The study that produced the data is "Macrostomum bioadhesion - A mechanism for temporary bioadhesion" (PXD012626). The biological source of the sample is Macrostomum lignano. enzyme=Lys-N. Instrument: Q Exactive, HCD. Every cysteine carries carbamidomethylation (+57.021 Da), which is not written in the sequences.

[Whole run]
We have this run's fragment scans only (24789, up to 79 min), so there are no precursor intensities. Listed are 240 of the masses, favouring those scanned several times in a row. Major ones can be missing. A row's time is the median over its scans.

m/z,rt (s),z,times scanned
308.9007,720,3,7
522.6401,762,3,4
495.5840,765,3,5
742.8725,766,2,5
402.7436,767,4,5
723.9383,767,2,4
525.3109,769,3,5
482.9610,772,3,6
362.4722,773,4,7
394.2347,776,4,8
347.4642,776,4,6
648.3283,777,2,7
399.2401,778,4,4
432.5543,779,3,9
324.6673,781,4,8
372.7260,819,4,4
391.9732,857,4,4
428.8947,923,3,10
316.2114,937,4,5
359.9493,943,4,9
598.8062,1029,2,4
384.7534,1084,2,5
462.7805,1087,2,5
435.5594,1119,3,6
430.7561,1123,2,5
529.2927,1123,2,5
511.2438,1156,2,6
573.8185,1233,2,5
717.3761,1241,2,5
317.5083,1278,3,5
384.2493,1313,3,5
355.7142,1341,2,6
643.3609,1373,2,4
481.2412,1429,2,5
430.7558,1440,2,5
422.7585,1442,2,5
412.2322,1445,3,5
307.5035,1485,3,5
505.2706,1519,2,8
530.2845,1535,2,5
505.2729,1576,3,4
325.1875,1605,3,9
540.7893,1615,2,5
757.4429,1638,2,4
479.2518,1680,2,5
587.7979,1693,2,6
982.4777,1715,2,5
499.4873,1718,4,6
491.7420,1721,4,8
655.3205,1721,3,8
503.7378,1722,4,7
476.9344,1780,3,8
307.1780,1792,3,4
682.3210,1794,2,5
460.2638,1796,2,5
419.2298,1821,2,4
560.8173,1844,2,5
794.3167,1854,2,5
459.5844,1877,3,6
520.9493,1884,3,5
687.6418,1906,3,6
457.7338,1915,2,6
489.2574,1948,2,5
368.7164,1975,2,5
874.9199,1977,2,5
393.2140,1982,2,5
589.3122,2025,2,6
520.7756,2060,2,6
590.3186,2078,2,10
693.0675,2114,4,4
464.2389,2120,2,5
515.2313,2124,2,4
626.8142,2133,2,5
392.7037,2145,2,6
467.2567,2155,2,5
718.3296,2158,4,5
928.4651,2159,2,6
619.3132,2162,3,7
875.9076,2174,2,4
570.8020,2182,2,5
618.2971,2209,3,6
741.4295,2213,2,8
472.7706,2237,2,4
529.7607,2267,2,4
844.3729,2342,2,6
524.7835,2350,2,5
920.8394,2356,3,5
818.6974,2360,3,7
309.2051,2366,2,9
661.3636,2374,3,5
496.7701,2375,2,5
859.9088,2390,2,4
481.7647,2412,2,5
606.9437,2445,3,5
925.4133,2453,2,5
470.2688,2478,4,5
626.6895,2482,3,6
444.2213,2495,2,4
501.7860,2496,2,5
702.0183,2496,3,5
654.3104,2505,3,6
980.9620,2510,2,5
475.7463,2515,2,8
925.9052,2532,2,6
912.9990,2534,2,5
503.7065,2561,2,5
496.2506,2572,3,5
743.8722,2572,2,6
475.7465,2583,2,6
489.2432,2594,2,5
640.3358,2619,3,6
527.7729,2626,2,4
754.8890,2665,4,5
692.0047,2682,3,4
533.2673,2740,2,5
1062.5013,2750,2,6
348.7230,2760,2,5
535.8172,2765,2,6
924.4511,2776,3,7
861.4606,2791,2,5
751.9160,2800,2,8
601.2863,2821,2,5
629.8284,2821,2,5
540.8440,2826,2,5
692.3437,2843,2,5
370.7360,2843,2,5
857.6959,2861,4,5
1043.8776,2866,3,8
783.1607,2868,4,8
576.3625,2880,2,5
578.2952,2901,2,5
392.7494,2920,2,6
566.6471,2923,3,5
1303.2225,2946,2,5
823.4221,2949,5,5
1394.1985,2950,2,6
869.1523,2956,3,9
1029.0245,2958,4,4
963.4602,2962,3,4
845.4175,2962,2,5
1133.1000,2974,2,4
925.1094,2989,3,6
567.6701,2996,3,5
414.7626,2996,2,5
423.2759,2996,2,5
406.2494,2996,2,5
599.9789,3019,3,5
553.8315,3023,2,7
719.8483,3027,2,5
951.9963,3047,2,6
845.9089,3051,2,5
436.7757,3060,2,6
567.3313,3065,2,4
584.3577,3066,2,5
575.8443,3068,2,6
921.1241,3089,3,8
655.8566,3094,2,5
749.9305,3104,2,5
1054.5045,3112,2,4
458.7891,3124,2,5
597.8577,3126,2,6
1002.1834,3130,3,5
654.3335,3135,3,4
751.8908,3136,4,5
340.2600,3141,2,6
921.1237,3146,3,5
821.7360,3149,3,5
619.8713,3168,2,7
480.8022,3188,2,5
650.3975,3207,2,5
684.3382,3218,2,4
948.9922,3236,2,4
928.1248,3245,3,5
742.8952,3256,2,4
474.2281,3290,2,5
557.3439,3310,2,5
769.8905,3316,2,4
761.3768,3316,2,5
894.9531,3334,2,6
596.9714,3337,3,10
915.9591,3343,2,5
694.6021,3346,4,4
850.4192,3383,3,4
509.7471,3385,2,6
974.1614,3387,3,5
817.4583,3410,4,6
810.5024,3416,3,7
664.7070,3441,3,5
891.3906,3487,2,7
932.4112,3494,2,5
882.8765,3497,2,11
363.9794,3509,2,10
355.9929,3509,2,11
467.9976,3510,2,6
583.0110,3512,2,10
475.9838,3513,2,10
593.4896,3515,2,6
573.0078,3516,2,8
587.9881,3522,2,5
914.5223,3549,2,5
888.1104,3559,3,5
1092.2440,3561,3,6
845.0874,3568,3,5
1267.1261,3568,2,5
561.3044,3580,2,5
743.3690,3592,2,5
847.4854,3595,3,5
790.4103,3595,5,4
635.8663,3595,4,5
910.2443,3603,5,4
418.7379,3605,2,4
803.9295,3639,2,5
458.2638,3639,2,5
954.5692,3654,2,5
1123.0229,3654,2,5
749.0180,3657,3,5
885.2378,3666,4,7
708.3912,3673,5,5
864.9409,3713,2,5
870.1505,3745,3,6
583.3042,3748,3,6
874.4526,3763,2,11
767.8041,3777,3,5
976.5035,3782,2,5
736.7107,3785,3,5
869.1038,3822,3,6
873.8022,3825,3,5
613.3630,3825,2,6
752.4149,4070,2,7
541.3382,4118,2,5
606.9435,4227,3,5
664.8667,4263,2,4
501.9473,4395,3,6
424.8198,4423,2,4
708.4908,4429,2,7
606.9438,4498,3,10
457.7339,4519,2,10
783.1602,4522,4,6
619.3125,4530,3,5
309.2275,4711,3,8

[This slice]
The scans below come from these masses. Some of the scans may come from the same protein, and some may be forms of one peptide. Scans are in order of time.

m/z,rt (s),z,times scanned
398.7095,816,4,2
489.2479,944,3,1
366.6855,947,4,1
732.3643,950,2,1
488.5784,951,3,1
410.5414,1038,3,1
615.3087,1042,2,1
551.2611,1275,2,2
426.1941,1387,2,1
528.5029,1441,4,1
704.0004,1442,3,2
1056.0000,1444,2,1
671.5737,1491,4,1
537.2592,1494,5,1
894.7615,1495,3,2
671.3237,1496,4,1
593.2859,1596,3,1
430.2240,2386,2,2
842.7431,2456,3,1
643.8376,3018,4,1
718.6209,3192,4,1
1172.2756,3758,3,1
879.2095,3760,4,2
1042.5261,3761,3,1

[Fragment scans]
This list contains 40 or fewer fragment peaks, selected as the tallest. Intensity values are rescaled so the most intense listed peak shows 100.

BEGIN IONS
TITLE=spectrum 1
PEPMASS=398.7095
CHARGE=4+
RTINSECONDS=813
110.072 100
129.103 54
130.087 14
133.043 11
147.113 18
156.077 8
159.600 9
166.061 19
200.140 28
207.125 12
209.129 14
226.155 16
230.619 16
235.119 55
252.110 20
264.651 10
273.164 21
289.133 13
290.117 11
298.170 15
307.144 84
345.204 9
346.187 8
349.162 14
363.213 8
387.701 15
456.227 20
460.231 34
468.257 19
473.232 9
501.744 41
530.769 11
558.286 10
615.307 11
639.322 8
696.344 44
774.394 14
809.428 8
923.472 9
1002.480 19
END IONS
First choice: KPHNIGGNPRVDCK - confident, 99%
Source protein: Heterogeneous nuclear ribonucleoprotein A1 (A0A1I8J503)
Ion assignments:
Imm-H	110.072
y1-H2O	129.103
y1-NH3	130.087
Imm-C(cam)	133.043
y1	147.113
int(PH-CO)	207.125
b2-NH3	209.129
b2	226.155
b4-NH3^2+	230.619
int(PH)	235.119
int(HN)	252.110
y2-H2O	289.133
y2-NH3	290.117
y2	307.144
b3-H2O	345.204
b3-NH3	346.187
int(PHN)	349.162
b3	363.213
y6^2+	387.701
y12^3+	456.227
b4-NH3	460.231
int(PRVD)	468.257
y8^2+	473.232
y9^2+	501.744
y10^2+	558.286
y11^2+	615.307
y6	774.394
y9	1002.480

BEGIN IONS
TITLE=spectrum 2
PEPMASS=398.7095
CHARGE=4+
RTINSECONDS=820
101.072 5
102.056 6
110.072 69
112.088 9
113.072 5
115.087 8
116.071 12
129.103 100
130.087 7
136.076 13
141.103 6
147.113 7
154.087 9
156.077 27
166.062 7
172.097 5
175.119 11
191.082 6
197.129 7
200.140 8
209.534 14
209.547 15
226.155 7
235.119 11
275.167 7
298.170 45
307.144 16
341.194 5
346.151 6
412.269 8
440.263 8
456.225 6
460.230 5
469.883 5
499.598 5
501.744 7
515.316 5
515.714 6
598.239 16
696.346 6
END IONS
The same precursor as scan 1 and at about the same time. Recurring here: that scan's b2, y1, y2, y9^2+ and y12^3+.
First choice: KPHNIGGNPRVDCK - fairly confident, 90%
Source protein: Heterogeneous nuclear ribonucleoprotein A1 (A0A1I8J503)
Ion assignments:
Imm-H	110.072
Imm-R-NH3	112.088
y1-H2O	129.103
y1-NH3	130.087
y1	147.113
b2	226.155
y2	307.144
y12^3+	456.225
b4-NH3	460.230
y9^2+	501.744

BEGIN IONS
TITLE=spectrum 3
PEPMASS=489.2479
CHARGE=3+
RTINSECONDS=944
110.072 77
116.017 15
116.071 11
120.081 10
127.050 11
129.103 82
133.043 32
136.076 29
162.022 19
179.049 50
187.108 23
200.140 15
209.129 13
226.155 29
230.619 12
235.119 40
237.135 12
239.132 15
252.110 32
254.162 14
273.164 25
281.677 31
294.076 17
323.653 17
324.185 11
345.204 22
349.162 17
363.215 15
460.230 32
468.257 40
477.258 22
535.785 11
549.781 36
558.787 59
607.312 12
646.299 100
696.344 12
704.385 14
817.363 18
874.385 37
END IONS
First choice: KPHNIGGNPRVDC picked at isotope +2 - confident, 99%
Source protein: Heterogeneous nuclear ribonucleoprotein A1 (A0A1I8J503)
Ion assignments:
Imm-H	110.072
Imm-C(cam)	133.043
y1	179.049
b2-NH3	209.129
b2	226.155
b4-NH3^2+	230.619
int(PH)	235.119
b4^2+	239.132
int(HN)	252.110
int(PR)	254.162
y2	294.076
y5^2+	323.653
b6^2+	324.185
b3-H2O	345.204
int(PHN)	349.162
b3	363.215
b4-NH3	460.230
int(PRVD)	468.257
b4	477.258
y5	646.299
b7	704.385
y7	817.363
y8	874.385

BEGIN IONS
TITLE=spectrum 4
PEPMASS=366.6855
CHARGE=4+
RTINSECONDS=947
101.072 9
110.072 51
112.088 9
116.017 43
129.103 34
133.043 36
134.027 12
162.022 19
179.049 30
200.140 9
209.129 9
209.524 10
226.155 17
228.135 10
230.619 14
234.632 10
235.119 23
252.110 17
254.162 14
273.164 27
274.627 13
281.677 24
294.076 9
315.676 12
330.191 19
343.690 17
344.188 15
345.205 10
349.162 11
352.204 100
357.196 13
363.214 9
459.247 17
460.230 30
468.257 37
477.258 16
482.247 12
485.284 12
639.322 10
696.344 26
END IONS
Compared with scan 1, this peptide measures about 128.10 Da lighter. Shared peaks include scan 1's b2 and b3. Shifted by that mass: that scan's y2 to 179.049 (y1 here).
First choice: KPHNIGGNPRVDC - fairly confident, 90%
Source protein: Heterogeneous nuclear ribonucleoprotein A1 (A0A1I8J503)
Ion assignments:
Imm-H	110.072
Imm-R-NH3	112.088
Imm-C(cam)	133.043
y1	179.049
b2-NH3	209.129
b2	226.155
int(IGG)	228.135
b4-NH3^2+	230.619
y2	294.076
b6-NH3^2+	315.676
b7-H2O^2+	343.690
b3-H2O	345.205
int(PHN)	349.162
b3	363.214
b4-H2O	459.247
b4-NH3	460.230
int(PRVD)	468.257
b4	477.258

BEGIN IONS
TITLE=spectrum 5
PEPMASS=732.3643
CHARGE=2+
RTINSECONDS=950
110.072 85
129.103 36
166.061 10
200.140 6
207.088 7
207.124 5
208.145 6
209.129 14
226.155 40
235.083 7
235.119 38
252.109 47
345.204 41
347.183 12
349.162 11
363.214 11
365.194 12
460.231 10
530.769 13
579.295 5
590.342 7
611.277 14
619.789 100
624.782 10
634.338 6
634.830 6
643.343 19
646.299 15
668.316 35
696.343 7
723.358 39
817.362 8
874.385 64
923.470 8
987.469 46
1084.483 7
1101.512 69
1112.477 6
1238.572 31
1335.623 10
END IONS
Compared with scan 1, this peptide measures about 128.09 Da lighter. Recurring here: that scan's b2 and b3. Shifted by that mass: that scan's y6 to 646.299 (y5 here), y9 to 874.385 (y8 here).
First choice: KPHNIGGNPRVDC - confident, 99%
Source protein: Heterogeneous nuclear ribonucleoprotein A1 (A0A1I8J503)
Ion assignments:
Imm-H	110.072
int(PH-CO)	207.124
b2-H2O	208.145
b2-NH3	209.129
b2	226.155
int(PH)	235.119
int(HN)	252.109
b3-H2O	345.204
int(PHN)	349.162
b3	363.214
int(HNI)	365.194
b4-NH3	460.231
b5	590.342
y11-NH3^2+	611.277
y11^2+	619.789
b12-H2O^2+	634.338
b12-NH3^2+	634.830
b12^2+	643.343
y5	646.299
y12^2+	668.316
p-H2O^2+	723.358
y7	817.362
y8	874.385
y9	987.469
y10-NH3	1084.483
y10	1101.512
y11	1238.572
y12	1335.623

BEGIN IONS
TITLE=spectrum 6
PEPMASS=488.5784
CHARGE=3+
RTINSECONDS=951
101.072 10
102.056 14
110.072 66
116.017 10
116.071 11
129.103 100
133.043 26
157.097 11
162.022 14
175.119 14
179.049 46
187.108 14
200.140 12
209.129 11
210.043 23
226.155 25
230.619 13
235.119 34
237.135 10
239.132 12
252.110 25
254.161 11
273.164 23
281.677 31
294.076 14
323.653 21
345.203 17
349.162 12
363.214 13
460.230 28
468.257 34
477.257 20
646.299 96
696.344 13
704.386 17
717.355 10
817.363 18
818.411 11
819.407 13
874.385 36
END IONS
Same neutral mass as scan 4, in a different charge state and at about the same time. Shared peaks include that scan's b2, b3, b4, y1 and y2.
First choice: KPHNIGGNPRVDC - confident, 99%
Source protein: Heterogeneous nuclear ribonucleoprotein A1 (A0A1I8J503)
Ion assignments:
Imm-H	110.072
Imm-C(cam)	133.043
y1	179.049
b2-NH3	209.129
b2	226.155
b4-NH3^2+	230.619
int(PH)	235.119
b4^2+	239.132
int(HN)	252.110
int(PR)	254.161
y2	294.076
y5^2+	323.653
b3-H2O	345.203
int(PHN)	349.162
b3	363.214
b4-NH3	460.230
int(PRVD)	468.257
b4	477.257
y5	646.299
b7	704.386
y7	817.363
y8	874.385

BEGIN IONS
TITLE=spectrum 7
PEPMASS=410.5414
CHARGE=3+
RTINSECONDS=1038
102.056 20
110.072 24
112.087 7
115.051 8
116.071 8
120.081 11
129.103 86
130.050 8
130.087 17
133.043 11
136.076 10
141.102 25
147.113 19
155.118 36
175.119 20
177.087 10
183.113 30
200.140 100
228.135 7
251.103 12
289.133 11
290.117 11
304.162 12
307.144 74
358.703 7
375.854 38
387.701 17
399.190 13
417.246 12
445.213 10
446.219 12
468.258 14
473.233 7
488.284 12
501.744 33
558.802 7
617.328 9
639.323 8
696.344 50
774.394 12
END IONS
Against scan 1, the neutral mass is about 362.21 Da lighter. Recurring here: scan 1's y1, y2, y6, y6^2+, y8^2+ and y9^2+.
First choice: NIGGNPRVDCK - confident, 99%
Source protein: Heterogeneous nuclear ribonucleoprotein A1 (A0A1I8J503)
Ion assignments:
Imm-R-NH3	112.087
y1-H2O	129.103
y1-NH3	130.087
Imm-C(cam)	133.043
y1	147.113
a2	200.140
b2	228.135
y2-H2O	289.133
y2-NH3	290.117
y2	307.144
y6^2+	387.701
int(PRVD)	468.258
y8^2+	473.233
y9^2+	501.744
y6	774.394

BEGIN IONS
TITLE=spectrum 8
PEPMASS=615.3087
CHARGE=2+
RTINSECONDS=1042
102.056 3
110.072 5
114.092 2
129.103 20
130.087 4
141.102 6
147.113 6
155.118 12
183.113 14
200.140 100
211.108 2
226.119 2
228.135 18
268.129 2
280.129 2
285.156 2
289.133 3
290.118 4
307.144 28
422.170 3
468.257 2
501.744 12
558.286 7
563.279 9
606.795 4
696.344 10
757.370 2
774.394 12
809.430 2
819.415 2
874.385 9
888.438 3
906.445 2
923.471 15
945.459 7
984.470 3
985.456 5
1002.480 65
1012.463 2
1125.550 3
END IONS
Same neutral mass as scan 7, in a different charge state and at about the same time. The peaks in common include that scan's b2, y1, y2, y6 and y9^2+.
First choice: NIGGNPRVDCK - confident, 99%
Source protein: Heterogeneous nuclear ribonucleoprotein A1 (A0A1I8J503)
Ion assignments:
y1-H2O	129.103
y1-NH3	130.087
y1	147.113
a2	200.140
b2-NH3	211.108
b2	228.135
b3-NH3	268.129
b3	285.156
y2-H2O	289.133
y2-NH3	290.118
y2	307.144
y3	422.170
int(PRVD)	468.257
y9^2+	501.744
y10^2+	558.286
p-NH3^2+	606.795
y6-NH3	757.370
y6	774.394
y7	888.438
b9-NH3	906.445
b9	923.471
y8	945.459
y9-H2O	984.470
y9-NH3	985.456
y9	1002.480

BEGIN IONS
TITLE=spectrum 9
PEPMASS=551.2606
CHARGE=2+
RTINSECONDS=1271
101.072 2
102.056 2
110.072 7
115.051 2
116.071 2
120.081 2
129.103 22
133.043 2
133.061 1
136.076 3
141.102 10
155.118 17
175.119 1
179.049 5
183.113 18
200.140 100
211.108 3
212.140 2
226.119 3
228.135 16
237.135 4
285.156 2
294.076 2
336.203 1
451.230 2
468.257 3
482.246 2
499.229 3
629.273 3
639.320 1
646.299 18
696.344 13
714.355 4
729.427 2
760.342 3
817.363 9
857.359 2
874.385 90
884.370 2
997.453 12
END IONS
Relative to scan 7, this peptide measures about 128.10 Da lighter. Recurring here: that scan's b2. Shifted by that mass: scan 7's y2 to 179.049 (y1 here), y6 to 646.299 (y5 here).
First choice: NIGGNPRVDC - confident, 99%
Source protein: Heterogeneous nuclear ribonucleoprotein A1 (A0A1I8J503)
Ion assignments:
int(GG)	115.051
Imm-C(cam)	133.043
y1	179.049
a2	200.140
b2-NH3	211.108
b2	228.135
b3	285.156
y2	294.076
int(PRVD)	468.257
y5-NH3	629.273
y5	646.299
y6	760.342
y7	817.363
y8-NH3	857.359
y8	874.385

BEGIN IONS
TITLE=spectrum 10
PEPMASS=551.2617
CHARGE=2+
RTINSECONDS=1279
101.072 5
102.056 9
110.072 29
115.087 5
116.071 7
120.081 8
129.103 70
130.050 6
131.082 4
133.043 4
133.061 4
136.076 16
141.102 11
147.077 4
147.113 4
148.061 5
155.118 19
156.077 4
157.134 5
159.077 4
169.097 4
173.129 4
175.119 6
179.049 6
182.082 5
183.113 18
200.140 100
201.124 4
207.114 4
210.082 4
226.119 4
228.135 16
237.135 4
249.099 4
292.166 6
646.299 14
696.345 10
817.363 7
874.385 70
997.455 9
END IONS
The same precursor as scan 9 and at about the same time. Shared peaks include scan 9's b2, y1, y5, y7 and y8.
First choice: NIGGNPRVDC - leaning, 80%
Source protein: Heterogeneous nuclear ribonucleoprotein A1 (A0A1I8J503), if the peptide is right
Ion assignments:
Imm-C(cam)	133.043
y1	179.049
a2	200.140
b2	228.135
y5	646.299
y7	817.363
y8	874.385

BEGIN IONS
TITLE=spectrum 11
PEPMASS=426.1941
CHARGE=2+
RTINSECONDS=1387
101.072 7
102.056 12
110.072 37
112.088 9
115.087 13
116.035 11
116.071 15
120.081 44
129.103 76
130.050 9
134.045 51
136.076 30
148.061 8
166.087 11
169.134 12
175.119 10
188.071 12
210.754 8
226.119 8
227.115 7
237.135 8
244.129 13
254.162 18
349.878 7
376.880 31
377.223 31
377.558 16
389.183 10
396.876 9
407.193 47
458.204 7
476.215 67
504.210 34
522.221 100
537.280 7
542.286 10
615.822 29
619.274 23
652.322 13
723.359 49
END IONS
First choice: KDYDPVD - confident, 99%
Source protein: Heterogeneous nuclear ribonucleoprotein A1 (A0A1I8J503)
Ion assignments:
y1-H2O	116.035
y1	134.045
Imm-Y	136.076
b2-H2O	226.119
b2	244.129
b3-H2O	389.183
b3	407.193
b4-H2O	504.210
b4	522.221
b5	619.274

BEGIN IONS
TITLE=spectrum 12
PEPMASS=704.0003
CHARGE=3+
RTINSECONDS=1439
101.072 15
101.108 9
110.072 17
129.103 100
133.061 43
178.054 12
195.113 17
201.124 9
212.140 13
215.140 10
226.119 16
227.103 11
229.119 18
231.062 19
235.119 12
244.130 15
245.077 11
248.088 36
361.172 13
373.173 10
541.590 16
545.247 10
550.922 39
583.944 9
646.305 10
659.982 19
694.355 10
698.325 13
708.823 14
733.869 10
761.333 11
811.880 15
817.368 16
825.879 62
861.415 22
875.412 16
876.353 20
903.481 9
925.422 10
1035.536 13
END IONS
First choice: KDESSVDDAQANRPHVLDN - confident, 99%
Source protein: Heterogeneous nuclear ribonucleoprotein A1 (A0A1I8J503)
Ion assignments:
Imm-Q	101.072
a1	101.108
Imm-H	110.072
y1	133.061
int(LD-CO)	201.124
b2-H2O	226.119
b2-NH3	227.103
int(LD)	229.119
y2-NH3	231.062
int(PH)	235.119
b2	244.130
int(DE)	245.077
y2	248.088
y3	361.172
b3	373.173
b6	646.305
y6	694.355
p-NH3^3+	698.325
b13^2+	708.823
b7	761.333
b15-NH3^2+	817.368
b15^2+	825.879
b16^2+	875.412
b8	876.353
y17-NH3^2+	925.422
y9	1035.536

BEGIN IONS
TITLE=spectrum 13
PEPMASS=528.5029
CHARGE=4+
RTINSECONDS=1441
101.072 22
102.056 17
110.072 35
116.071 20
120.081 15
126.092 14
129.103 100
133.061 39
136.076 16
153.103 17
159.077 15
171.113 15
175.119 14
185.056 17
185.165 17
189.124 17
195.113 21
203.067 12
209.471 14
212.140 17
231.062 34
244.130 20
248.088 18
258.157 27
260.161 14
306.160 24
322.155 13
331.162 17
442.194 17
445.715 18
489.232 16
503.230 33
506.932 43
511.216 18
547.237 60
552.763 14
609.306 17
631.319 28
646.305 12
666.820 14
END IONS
First choice: KDESSVDDAQANRPHVLDN picked at isotope +1 - fairly confident, 90%
Source protein: Heterogeneous nuclear ribonucleoprotein A1 (A0A1I8J503)
Ion assignments:
Imm-Q	101.072
Imm-E	102.056
Imm-H	110.072
y1	133.061
y2-NH3	231.062
b2	244.130
y2	248.088
b4-H2O	442.194
b5	547.237
y11-NH3^2+	609.306
b6	646.305
y12-NH3^2+	666.820

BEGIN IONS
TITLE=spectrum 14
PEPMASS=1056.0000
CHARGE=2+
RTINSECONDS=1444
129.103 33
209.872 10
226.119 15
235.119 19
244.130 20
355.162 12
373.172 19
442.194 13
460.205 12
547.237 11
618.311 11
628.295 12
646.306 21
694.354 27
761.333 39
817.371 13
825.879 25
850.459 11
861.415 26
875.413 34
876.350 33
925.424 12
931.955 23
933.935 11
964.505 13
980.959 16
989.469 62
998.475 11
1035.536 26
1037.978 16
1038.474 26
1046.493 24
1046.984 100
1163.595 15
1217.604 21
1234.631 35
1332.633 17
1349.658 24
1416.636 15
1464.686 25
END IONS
First choice: KDESSVDDAQANRPHVLDN picked at isotope +1 - confident, 99%
Source protein: Heterogeneous nuclear ribonucleoprotein A1 (A0A1I8J503)
Ion assignments:
b2-H2O	226.119
int(PH)	235.119
b2	244.130
b3-H2O	355.162
b3	373.172
b4-H2O	442.194
b4	460.205
b5	547.237
a6	618.311
b6-H2O	628.295
b6	646.306
y6	694.354
b7	761.333
b15-NH3^2+	817.371
b15^2+	825.879
y7	850.459
b16^2+	875.413
y17-NH3^2+	925.424
b17^2+	931.955
y17^2+	933.935
y8	964.505
b18-NH3^2+	980.959
b18^2+	989.469
y9	1035.536
p-H2O^2+	1046.493
p-NH3^2+	1046.984
y10	1163.595
y11-NH3	1217.604
y11	1234.631
y12-NH3	1332.633
y12	1349.658
b13	1416.636
y13	1464.686

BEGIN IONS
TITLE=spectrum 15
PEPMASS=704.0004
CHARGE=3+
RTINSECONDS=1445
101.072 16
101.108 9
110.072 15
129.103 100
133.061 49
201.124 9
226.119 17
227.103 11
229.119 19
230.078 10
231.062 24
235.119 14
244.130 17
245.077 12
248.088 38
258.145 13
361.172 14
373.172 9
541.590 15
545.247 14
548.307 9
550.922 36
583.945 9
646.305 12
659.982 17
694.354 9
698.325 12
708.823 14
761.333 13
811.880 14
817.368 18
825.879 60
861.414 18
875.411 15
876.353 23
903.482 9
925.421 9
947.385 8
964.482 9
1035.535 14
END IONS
The same precursor as scan 12 and at about the same time. The peaks in common include that scan's b13^2+, b15^2+, b16^2+, y1, y2, y3, y6 and y9.
First choice: KDESSVDDAQANRPHVLDN - confident, 99%
Source protein: Heterogeneous nuclear ribonucleoprotein A1 (A0A1I8J503)
Ion assignments:
Imm-Q	101.072
a1	101.108
Imm-H	110.072
y1	133.061
int(LD-CO)	201.124
b2-H2O	226.119
b2-NH3	227.103
int(LD)	229.119
y2-H2O	230.078
y2-NH3	231.062
int(PH)	235.119
b2	244.130
int(DE)	245.077
y2	248.088
y3	361.172
b3	373.172
b6	646.305
y6	694.354
p-NH3^3+	698.325
b13^2+	708.823
b7	761.333
b15-NH3^2+	817.368
b15^2+	825.879
b16^2+	875.411
b8	876.353
y17-NH3^2+	925.421
y9	1035.535

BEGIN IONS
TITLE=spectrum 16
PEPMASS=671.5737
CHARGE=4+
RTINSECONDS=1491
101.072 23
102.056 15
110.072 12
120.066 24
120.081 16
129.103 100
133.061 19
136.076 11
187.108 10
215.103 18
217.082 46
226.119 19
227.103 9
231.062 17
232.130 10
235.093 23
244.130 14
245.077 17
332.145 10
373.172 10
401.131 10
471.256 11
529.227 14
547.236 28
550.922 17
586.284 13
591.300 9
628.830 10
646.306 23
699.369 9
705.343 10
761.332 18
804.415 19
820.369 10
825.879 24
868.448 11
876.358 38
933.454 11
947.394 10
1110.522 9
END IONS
First choice: KDESSVDDAQANRPHVLDNKEVDT picked at isotope +1 - confident, 99%
Source protein: Heterogeneous nuclear ribonucleoprotein A1 (A0A1I8J503)
Ion assignments:
Imm-Q	101.072
y1-H2O	102.056
Imm-H	110.072
y1	120.066
int(SV)	187.108
int(VD)	215.103
y2-H2O	217.082
b2-H2O	226.119
b2-NH3	227.103
int(DD)	231.062
y2	235.093
b2	244.130
int(DE)	245.077
b3	373.172
int(LDNK)	471.256
b5-H2O	529.227
b5	547.236
b15^3+	550.922
y5	591.300
b6	646.306
y6	705.343
b7	761.332
y14^2+	804.415
y7	820.369
b15^2+	825.879
y15^2+	868.448
b8	876.358
y8	933.454
b9	947.394

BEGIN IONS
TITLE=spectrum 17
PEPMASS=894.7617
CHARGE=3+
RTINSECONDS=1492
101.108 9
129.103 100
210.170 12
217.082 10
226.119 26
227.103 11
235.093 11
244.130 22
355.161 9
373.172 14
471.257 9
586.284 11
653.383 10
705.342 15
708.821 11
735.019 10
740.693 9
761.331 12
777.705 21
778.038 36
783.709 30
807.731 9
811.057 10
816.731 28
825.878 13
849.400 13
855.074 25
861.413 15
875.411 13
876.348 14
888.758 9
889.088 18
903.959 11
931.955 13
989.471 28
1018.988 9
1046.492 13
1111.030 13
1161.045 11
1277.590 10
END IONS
Relative to scan 15, this peptide measures about 572.28 Da heavier. Recurring here: that scan's b2, b3, b7, b13^2+, b15^2+ and b16^2+. Shifted by that mass: that scan's y1 to 705.342 (y6 here).
First choice: KDESSVDDAQANRPHVLDNKEVDT - confident, 99%
Source protein: Heterogeneous nuclear ribonucleoprotein A1 (A0A1I8J503)
Ion assignments:
a1	101.108
y2-H2O	217.082
b2-H2O	226.119
b2-NH3	227.103
y2	235.093
b2	244.130
b3-H2O	355.161
b3	373.172
int(LDNK)	471.257
y6	705.342
b13^2+	708.821
b7	761.331
b15^2+	825.878
b16^2+	875.411
p-H2O^3+	888.758
p-NH3^3+	889.088
y16^2+	903.959
b17^2+	931.955
b18^2+	989.471
y18^2+	1018.988
b19^2+	1046.492
y23^2+	1277.590

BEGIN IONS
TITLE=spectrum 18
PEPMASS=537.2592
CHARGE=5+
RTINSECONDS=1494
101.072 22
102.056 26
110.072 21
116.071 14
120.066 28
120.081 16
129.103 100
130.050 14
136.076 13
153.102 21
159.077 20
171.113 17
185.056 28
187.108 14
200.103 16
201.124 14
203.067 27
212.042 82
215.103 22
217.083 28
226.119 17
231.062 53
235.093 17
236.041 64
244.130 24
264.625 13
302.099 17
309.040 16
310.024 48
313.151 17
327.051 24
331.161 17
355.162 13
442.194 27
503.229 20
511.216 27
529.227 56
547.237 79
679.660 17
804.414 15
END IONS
First choice: KDESSVDDAQANRPHVLDNKEVDT - fairly confident, 90%
Source protein: Heterogeneous nuclear ribonucleoprotein A1 (A0A1I8J503)
Ion assignments:
Imm-Q	101.072
y1-H2O	102.056
Imm-H	110.072
y1	120.066
y2-H2O	217.083
b2-H2O	226.119
y2	235.093
b2	244.130
int(DDA)	302.099
b3-H2O	355.162
b4-H2O	442.194
b5-H2O	529.227
b5	547.237
y18^3+	679.660
y14^2+	804.414

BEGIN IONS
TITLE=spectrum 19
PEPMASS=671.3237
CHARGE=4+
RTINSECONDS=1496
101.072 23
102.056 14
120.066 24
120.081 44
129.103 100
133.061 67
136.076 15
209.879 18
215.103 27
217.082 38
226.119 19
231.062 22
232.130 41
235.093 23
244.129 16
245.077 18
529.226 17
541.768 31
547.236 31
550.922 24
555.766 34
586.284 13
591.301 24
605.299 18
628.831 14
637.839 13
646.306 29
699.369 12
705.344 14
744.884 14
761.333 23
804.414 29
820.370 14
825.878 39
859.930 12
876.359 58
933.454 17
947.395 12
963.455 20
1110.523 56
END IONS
The same neutral mass as scan 17, in a different charge state and at about the same time. The peaks in common include scan 17's b2, b7, b15^2+, y2 and y6.
First choice: KDESSVDDAQANRPHVLDNKEVDT - confident, 99%
Source protein: Heterogeneous nuclear ribonucleoprotein A1 (A0A1I8J503)
Ion assignments:
Imm-Q	101.072
y1-H2O	102.056
y1	120.066
int(VD)	215.103
y2-H2O	217.082
b2-H2O	226.119
int(DD)	231.062
y2	235.093
b2	244.129
int(DE)	245.077
b5-H2O	529.226
b5	547.236
b15^3+	550.922
y5	591.301
b6	646.306
y6	705.344
b7	761.333
y14^2+	804.414
y7	820.370
b15^2+	825.878
y15-NH3^2+	859.930
b8	876.359
y8	933.454
b9	947.395

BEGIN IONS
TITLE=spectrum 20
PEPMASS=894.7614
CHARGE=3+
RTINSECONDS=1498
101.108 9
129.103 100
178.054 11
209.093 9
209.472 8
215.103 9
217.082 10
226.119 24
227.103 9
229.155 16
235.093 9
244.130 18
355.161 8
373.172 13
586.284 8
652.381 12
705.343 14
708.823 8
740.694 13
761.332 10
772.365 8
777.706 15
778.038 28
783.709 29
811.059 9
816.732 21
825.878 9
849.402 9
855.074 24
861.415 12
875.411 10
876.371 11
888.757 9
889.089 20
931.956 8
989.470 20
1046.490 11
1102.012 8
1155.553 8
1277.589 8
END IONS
Same precursor as scan 17 and at about the same time. The peaks in common include that scan's b15^2+, b16^2+, b17^2+, b18^2+, b19^2+, y2, y6 and y23^2+.
First choice: KDESSVDDAQANRPHVLDNKEVDT - confident, 99%
Source protein: Heterogeneous nuclear ribonucleoprotein A1 (A0A1I8J503)
Ion assignments:
a1	101.108
int(VD)	215.103
y2-H2O	217.082
b2-H2O	226.119
b2-NH3	227.103
y2	235.093
b2	244.130
b3-H2O	355.161
b3	373.172
y6	705.343
b13^2+	708.823
b7	761.332
b15^2+	825.878
b16^2+	875.411
p-H2O^3+	888.757
p-NH3^3+	889.089
b17^2+	931.956
b18^2+	989.470
b19^2+	1046.490
y21^2+	1155.553
y23^2+	1277.589

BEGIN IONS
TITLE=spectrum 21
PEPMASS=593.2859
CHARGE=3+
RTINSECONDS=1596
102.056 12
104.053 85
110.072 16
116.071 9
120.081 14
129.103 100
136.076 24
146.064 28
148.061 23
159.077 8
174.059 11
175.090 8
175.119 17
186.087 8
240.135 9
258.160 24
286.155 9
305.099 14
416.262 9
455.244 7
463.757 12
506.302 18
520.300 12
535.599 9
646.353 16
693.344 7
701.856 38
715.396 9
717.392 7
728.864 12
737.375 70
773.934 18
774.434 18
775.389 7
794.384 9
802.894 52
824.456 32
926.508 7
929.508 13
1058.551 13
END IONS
First choice: [+42.0106]-MMAGNRGDKETEQLR - confident, 99%
Source protein: Heterogeneous nuclear ribonucleoprotein A1 (A0A1I8J503)
Ion assignments:
Imm-E	102.056
Imm-M	104.053
a1	146.064
b1	174.059
y1	175.119
b2	305.099
y3	416.262
y14^3+	535.599
y5	646.353
y12-NH3^2+	693.344
y12^2+	701.856
y13-NH3^2+	728.864
y13^2+	737.375
y6	775.389
y14-NH3^2+	794.384
y14^2+	802.894

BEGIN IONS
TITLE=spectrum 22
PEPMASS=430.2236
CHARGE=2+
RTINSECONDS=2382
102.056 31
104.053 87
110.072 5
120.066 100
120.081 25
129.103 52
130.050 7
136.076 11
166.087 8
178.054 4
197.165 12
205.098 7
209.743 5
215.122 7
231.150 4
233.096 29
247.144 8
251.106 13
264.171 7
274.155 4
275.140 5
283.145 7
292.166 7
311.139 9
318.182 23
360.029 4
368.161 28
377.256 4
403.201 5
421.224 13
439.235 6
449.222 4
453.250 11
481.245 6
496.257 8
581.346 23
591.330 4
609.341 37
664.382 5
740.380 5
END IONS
First choice: KYFGLMT - confident, 99%
Source protein: Heterogeneous nuclear ribonucleoprotein A1 (A0A1I8J503)
Ion assignments:
y1-H2O	102.056
Imm-M	104.053
y1	120.066
Imm-F	120.081
Imm-Y	136.076
int(FG)	205.098
y2-H2O	233.096
y2	251.106
a2	264.171
b2-H2O	274.155
b2-NH3	275.140
int(YF-CO)	283.145
b2	292.166
int(YF)	311.139
int(FGL)	318.182
int(YFG)	368.161
y4-H2O	403.201
b3	439.235
int(FGLM)	449.222
int(YFGL)	481.245
b4	496.257
a5	581.346
b5-H2O	591.330
b5	609.341
b6	740.380

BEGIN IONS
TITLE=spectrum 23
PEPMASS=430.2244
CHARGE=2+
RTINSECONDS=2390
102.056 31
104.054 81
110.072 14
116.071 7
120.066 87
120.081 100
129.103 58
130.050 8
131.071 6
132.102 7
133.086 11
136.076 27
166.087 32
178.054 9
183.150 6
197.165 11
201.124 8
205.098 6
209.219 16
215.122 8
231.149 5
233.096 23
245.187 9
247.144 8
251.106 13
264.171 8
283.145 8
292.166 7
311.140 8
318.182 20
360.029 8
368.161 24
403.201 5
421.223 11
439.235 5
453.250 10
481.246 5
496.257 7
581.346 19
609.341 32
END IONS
Same precursor as scan 22 and at about the same time. Recurring here: that scan's b2, b3, b4, b5, y1 and y2.
First choice: KYFGLMT - confident, 99%
Source protein: Heterogeneous nuclear ribonucleoprotein A1 (A0A1I8J503)
Ion assignments:
y1-H2O	102.056
Imm-M	104.054
y1	120.066
Imm-F	120.081
Imm-Y	136.076
int(FG)	205.098
y2-H2O	233.096
y2	251.106
a2	264.171
int(YF-CO)	283.145
b2	292.166
int(YF)	311.140
int(FGL)	318.182
int(YFG)	368.161
y4-H2O	403.201
b3	439.235
int(YFGL)	481.246
b4	496.257
a5	581.346
b5	609.341

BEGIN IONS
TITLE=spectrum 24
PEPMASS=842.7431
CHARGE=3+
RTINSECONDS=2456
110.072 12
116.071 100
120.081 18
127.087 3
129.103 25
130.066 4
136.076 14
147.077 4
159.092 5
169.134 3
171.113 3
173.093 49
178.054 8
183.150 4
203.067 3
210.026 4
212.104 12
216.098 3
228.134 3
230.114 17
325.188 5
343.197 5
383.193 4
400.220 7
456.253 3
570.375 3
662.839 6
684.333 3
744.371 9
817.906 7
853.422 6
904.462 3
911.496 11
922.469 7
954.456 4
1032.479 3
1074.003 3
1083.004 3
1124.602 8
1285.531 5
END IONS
First choice: KVVSRPEDPVGCYFASDSSTLGGP picked at isotope +1 - fairly confident, 90%
Source protein: Heterogeneous nuclear ribonucleoprotein A1 (A0A1I8J503)
Ion assignments:
y1	116.071
Imm-F	120.081
Imm-Y	136.076
int(LG)	171.113
y2	173.093
int(SD)	203.067
y3-H2O	212.104
int(LGG)	228.134
y3	230.114
y4-H2O	325.188
y4	343.197
b8^2+	456.253
b5	570.375
b12^2+	662.839
b13^2+	744.371
b14^2+	817.906
b15^2+	853.422
b8	911.496
b17^2+	954.456
b19-H2O^2+	1032.479
b20-H2O^2+	1083.004

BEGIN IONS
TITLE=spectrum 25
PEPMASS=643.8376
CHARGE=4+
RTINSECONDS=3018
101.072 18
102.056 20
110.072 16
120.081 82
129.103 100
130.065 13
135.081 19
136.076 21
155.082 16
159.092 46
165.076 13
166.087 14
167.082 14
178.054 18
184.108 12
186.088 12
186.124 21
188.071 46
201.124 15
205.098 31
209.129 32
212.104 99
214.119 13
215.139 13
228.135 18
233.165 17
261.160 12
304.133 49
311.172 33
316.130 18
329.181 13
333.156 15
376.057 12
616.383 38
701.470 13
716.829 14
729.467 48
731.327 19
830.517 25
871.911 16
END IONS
First choice: KLFIGGLTPNVTEDDLKGHFGQW - fairly confident, 90%
Source protein: Heterogeneous nuclear ribonucleoprotein A1 (A0A1I8J503)
Ion assignments:
Imm-Q	101.072
Imm-E	102.056
Imm-H	110.072
Imm-F	120.081
Imm-W	159.092
b3-H2O^2+	186.124
y1	205.098
int(IGG)	228.135
int(PNV)	311.172
y2-NH3	316.130
int(GGLT)	329.181
y2	333.156
b6	616.383
a7	701.470
y12^2+	716.829
b7	729.467
y6	731.327
b8	830.517
y15^2+	871.911

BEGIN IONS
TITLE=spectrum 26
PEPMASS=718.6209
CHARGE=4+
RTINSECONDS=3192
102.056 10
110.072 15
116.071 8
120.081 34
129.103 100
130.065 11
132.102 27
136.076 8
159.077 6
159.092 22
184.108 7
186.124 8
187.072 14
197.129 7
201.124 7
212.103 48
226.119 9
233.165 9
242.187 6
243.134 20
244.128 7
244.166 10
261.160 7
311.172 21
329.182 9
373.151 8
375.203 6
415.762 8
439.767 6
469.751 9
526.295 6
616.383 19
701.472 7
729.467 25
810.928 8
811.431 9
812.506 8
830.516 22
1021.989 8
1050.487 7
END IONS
Relative to scan 25, the neutral mass is about 299.13 Da heavier. The peaks in common include scan 25's b6, b7 and b8.
First choice: KLFIGGLTPNVTEDDLKGHFGQWGEL - tentative, 60%
Source protein: Heterogeneous nuclear ribonucleoprotein A1 (A0A1I8J503), if the peptide is right
Ion assignments:
Imm-E	102.056
Imm-H	110.072
Imm-F	120.081
y1	132.102
Imm-W	159.092
b3-H2O^2+	186.124
b2	242.187
y2-H2O	243.134
int(PNV)	311.172
int(GGLT)	329.182
int(WGE)	373.151
int(FIGG)	375.203
b8^2+	415.762
b6	616.383
a7	701.472
b7	729.467
b8-H2O	812.506
b8	830.516

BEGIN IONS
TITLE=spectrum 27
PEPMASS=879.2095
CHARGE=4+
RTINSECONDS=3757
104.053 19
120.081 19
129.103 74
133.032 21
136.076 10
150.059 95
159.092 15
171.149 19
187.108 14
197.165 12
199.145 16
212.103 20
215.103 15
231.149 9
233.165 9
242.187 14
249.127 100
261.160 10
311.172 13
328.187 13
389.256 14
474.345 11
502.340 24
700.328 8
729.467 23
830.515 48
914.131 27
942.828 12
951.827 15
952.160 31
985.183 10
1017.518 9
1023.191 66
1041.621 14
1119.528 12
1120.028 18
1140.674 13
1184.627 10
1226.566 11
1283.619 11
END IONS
First choice: KLFIGGLTPNVTEDDLKGHFGQWGELVDVVVM - fairly confident, 90%
Source protein: Heterogeneous nuclear ribonucleoprotein A1 (A0A1I8J503)
Ion assignments:
Imm-M	104.053
Imm-F	120.081
y1	150.059
Imm-W	159.092
int(VV-CO)	171.149
int(VD-CO)	187.108
int(VV)	199.145
int(PN)	212.103
int(VD)	215.103
int(LF-CO)	233.165
b2	242.187
y2	249.127
int(LF)	261.160
int(PNV)	311.172
int(LVD)	328.187
b3	389.256
a4	474.345
b4	502.340
b7	729.467
b8	830.515
b25^3+	914.131
b26^3+	951.827
b26^3+ iso1	952.160
b28^3+	1023.191
b10	1041.621
b11	1140.674
b22^2+	1184.627

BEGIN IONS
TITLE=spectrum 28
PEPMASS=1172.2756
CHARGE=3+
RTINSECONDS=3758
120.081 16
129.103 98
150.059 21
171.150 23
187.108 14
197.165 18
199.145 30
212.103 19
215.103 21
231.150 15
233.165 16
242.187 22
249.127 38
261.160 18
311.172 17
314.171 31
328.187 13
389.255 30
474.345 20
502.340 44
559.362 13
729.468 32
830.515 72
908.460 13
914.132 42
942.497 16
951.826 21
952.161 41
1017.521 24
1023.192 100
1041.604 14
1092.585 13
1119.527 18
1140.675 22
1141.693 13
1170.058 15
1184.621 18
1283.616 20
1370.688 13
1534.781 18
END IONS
First choice: KLFIGGLTPNVTEDDLKGHFGQWGELVDVVVM picked at isotope +1 - fairly confident, 90%
Source protein: Heterogeneous nuclear ribonucleoprotein A1 (A0A1I8J503)
Ion assignments:
Imm-F	120.081
y1	150.059
b2	242.187
y2	249.127
int(PNV)	311.172
int(VDV)	314.171
int(LVD)	328.187
b3	389.255
a4	474.345
b4	502.340
b5	559.362
b7	729.468
b8	830.515
y9-H2O	942.497
b10	1041.604
b11	1140.675
b22^2+	1184.621
b25^2+	1370.688

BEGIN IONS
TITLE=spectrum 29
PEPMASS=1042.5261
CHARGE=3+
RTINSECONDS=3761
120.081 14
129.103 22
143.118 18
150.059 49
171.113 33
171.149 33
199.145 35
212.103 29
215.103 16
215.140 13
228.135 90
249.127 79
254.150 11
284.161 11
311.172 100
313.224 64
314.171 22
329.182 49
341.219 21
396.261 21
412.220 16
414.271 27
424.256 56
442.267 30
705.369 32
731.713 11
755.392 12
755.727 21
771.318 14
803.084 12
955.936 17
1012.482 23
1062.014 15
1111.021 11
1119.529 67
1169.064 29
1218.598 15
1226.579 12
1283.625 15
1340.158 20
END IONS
Compared with scan 27, this peptide measures about 388.25 Da lighter. The peaks in common include that scan's y1 and y2. Moved by the same mass: scan 27's b7 to 341.219 (b4 here), b8 to 442.267 (b5 here).
First choice: IGGLTPNVTEDDLKGHFGQWGELVDVVVM - fairly confident, 90%
Source protein: Heterogeneous nuclear ribonucleoprotein A1 (A0A1I8J503)
Ion assignments:
Imm-F	120.081
a2	143.118
y1	150.059
b2	171.113
b3	228.135
y2	249.127
int(PNV)	311.172
a4	313.224
int(VDV)	314.171
int(GGLT)	329.182
b4	341.219
int(TPNV)	412.220
a5	414.271
b5-H2O	424.256
b5	442.267
b25^2+	1340.158

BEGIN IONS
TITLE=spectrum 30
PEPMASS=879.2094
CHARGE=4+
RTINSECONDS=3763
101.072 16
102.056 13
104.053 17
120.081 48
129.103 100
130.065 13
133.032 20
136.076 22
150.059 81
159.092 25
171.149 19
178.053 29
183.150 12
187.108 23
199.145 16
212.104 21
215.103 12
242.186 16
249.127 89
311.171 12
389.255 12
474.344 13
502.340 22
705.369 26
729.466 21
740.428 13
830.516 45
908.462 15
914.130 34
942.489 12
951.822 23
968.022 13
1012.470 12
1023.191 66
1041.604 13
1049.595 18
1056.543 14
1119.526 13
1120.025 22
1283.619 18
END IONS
The same precursor as scan 27 and at about the same time. The peaks in common include scan 27's b7, b8, b10, b25^3+, b26^3+, b28^3+, y1 and y2.
First choice: KLFIGGLTPNVTEDDLKGHFGQWGELVDVVVM - fairly confident, 90%
Source protein: Heterogeneous nuclear ribonucleoprotein A1 (A0A1I8J503)
Ion assignments:
Imm-Q	101.072
Imm-E	102.056
Imm-M	104.053
Imm-F	120.081
y1	150.059
Imm-W	159.092
int(VV-CO)	171.149
int(VD-CO)	187.108
int(VV)	199.145
int(PN)	212.104
int(VD)	215.103
b2	242.186
y2	249.127
int(PNV)	311.171
b3	389.255
a4	474.344
b4	502.340
b7	729.466
b8	830.516
b25^3+	914.130
y9-H2O	942.489
b26^3+	951.822
b28^3+	1023.191
b10	1041.604

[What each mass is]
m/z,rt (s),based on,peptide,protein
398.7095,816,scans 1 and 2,KPHNIGGNPRVDCK,Heterogeneous nuclear ribonucleoprotein A1 (A0A1I8J503)
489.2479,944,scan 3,KPHNIGGNPRVDC picked at isotope +2,Heterogeneous nuclear ribonucleoprotein A1 (A0A1I8J503)
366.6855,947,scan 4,KPHNIGGNPRVDC,Heterogeneous nuclear ribonucleoprotein A1 (A0A1I8J503)
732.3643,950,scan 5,KPHNIGGNPRVDC,Heterogeneous nuclear ribonucleoprotein A1 (A0A1I8J503)
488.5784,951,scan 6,KPHNIGGNPRVDC,Heterogeneous nuclear ribonucleoprotein A1 (A0A1I8J503)
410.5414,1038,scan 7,NIGGNPRVDCK,Heterogeneous nuclear ribonucleoprotein A1 (A0A1I8J503)
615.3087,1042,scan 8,NIGGNPRVDCK,Heterogeneous nuclear ribonucleoprotein A1 (A0A1I8J503)
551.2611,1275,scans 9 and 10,NIGGNPRVDC,Heterogeneous nuclear ribonucleoprotein A1 (A0A1I8J503)
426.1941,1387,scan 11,KDYDPVD,Heterogeneous nuclear ribonucleoprotein A1 (A0A1I8J503)
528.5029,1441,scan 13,KDESSVDDAQANRPHVLDN picked at isotope +1,Heterogeneous nuclear ribonucleoprotein A1 (A0A1I8J503)
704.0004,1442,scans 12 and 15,KDESSVDDAQANRPHVLDN,Heterogeneous nuclear ribonucleoprotein A1 (A0A1I8J503)
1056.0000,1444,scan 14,KDESSVDDAQANRPHVLDN picked at isotope +1,Heterogeneous nuclear ribonucleoprotein A1 (A0A1I8J503)
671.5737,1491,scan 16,KDESSVDDAQANRPHVLDNKEVDT picked at isotope +1,Heterogeneous nuclear ribonucleoprotein A1 (A0A1I8J503)
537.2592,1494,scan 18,KDESSVDDAQANRPHVLDNKEVDT,Heterogeneous nuclear ribonucleoprotein A1 (A0A1I8J503)
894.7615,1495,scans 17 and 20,KDESSVDDAQANRPHVLDNKEVDT,Heterogeneous nuclear ribonucleoprotein A1 (A0A1I8J503)
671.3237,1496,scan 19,KDESSVDDAQANRPHVLDNKEVDT,Heterogeneous nuclear ribonucleoprotein A1 (A0A1I8J503)
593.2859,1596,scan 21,[+42.0106]-MMAGNRGDKETEQLR,Heterogeneous nuclear ribonucleoprotein A1 (A0A1I8J503)
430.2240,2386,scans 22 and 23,KYFGLMT,Heterogeneous nuclear ribonucleoprotein A1 (A0A1I8J503)
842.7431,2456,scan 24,KVVSRPEDPVGCYFASDSSTLGGP picked at isotope +1,Heterogeneous nuclear ribonucleoprotein A1 (A0A1I8J503)
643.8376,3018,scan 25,KLFIGGLTPNVTEDDLKGHFGQW,Heterogeneous nuclear ribonucleoprotein A1 (A0A1I8J503)
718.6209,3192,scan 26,KLFIGGLTPNVTEDDLKGHFGQWGEL (uncertain),"Heterogeneous nuclear ribonucleoprotein A1 (A0A1I8J503), if the peptide is right"
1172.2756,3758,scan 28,KLFIGGLTPNVTEDDLKGHFGQWGELVDVVVM picked at isotope +1,Heterogeneous nuclear ribonucleoprotein A1 (A0A1I8J503)
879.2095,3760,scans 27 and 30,KLFIGGLTPNVTEDDLKGHFGQWGELVDVVVM,Heterogeneous nuclear ribonucleoprotein A1 (A0A1I8J503)
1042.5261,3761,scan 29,IGGLTPNVTEDDLKGHFGQWGELVDVVVM,Heterogeneous nuclear ribonucleoprotein A1 (A0A1I8J503)

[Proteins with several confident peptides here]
- Scans 1, 2, 3, 4, 5, 6, 7, 8, 9, 11, 12, 13, 14, 15, 16, 17, 18, 19, 20, 21, 22, 23, 24, 25, 27, 28, 29 and 30: 13 peptides of Heterogeneous nuclear ribonucleoprotein A1 (A0A1I8J503). These scans cover residues 18-49, 66-89, 157-163, 169-182, 348-362, 817-840 and 862-868 of its 900 residues. Scans 10 and 26 may belong here too.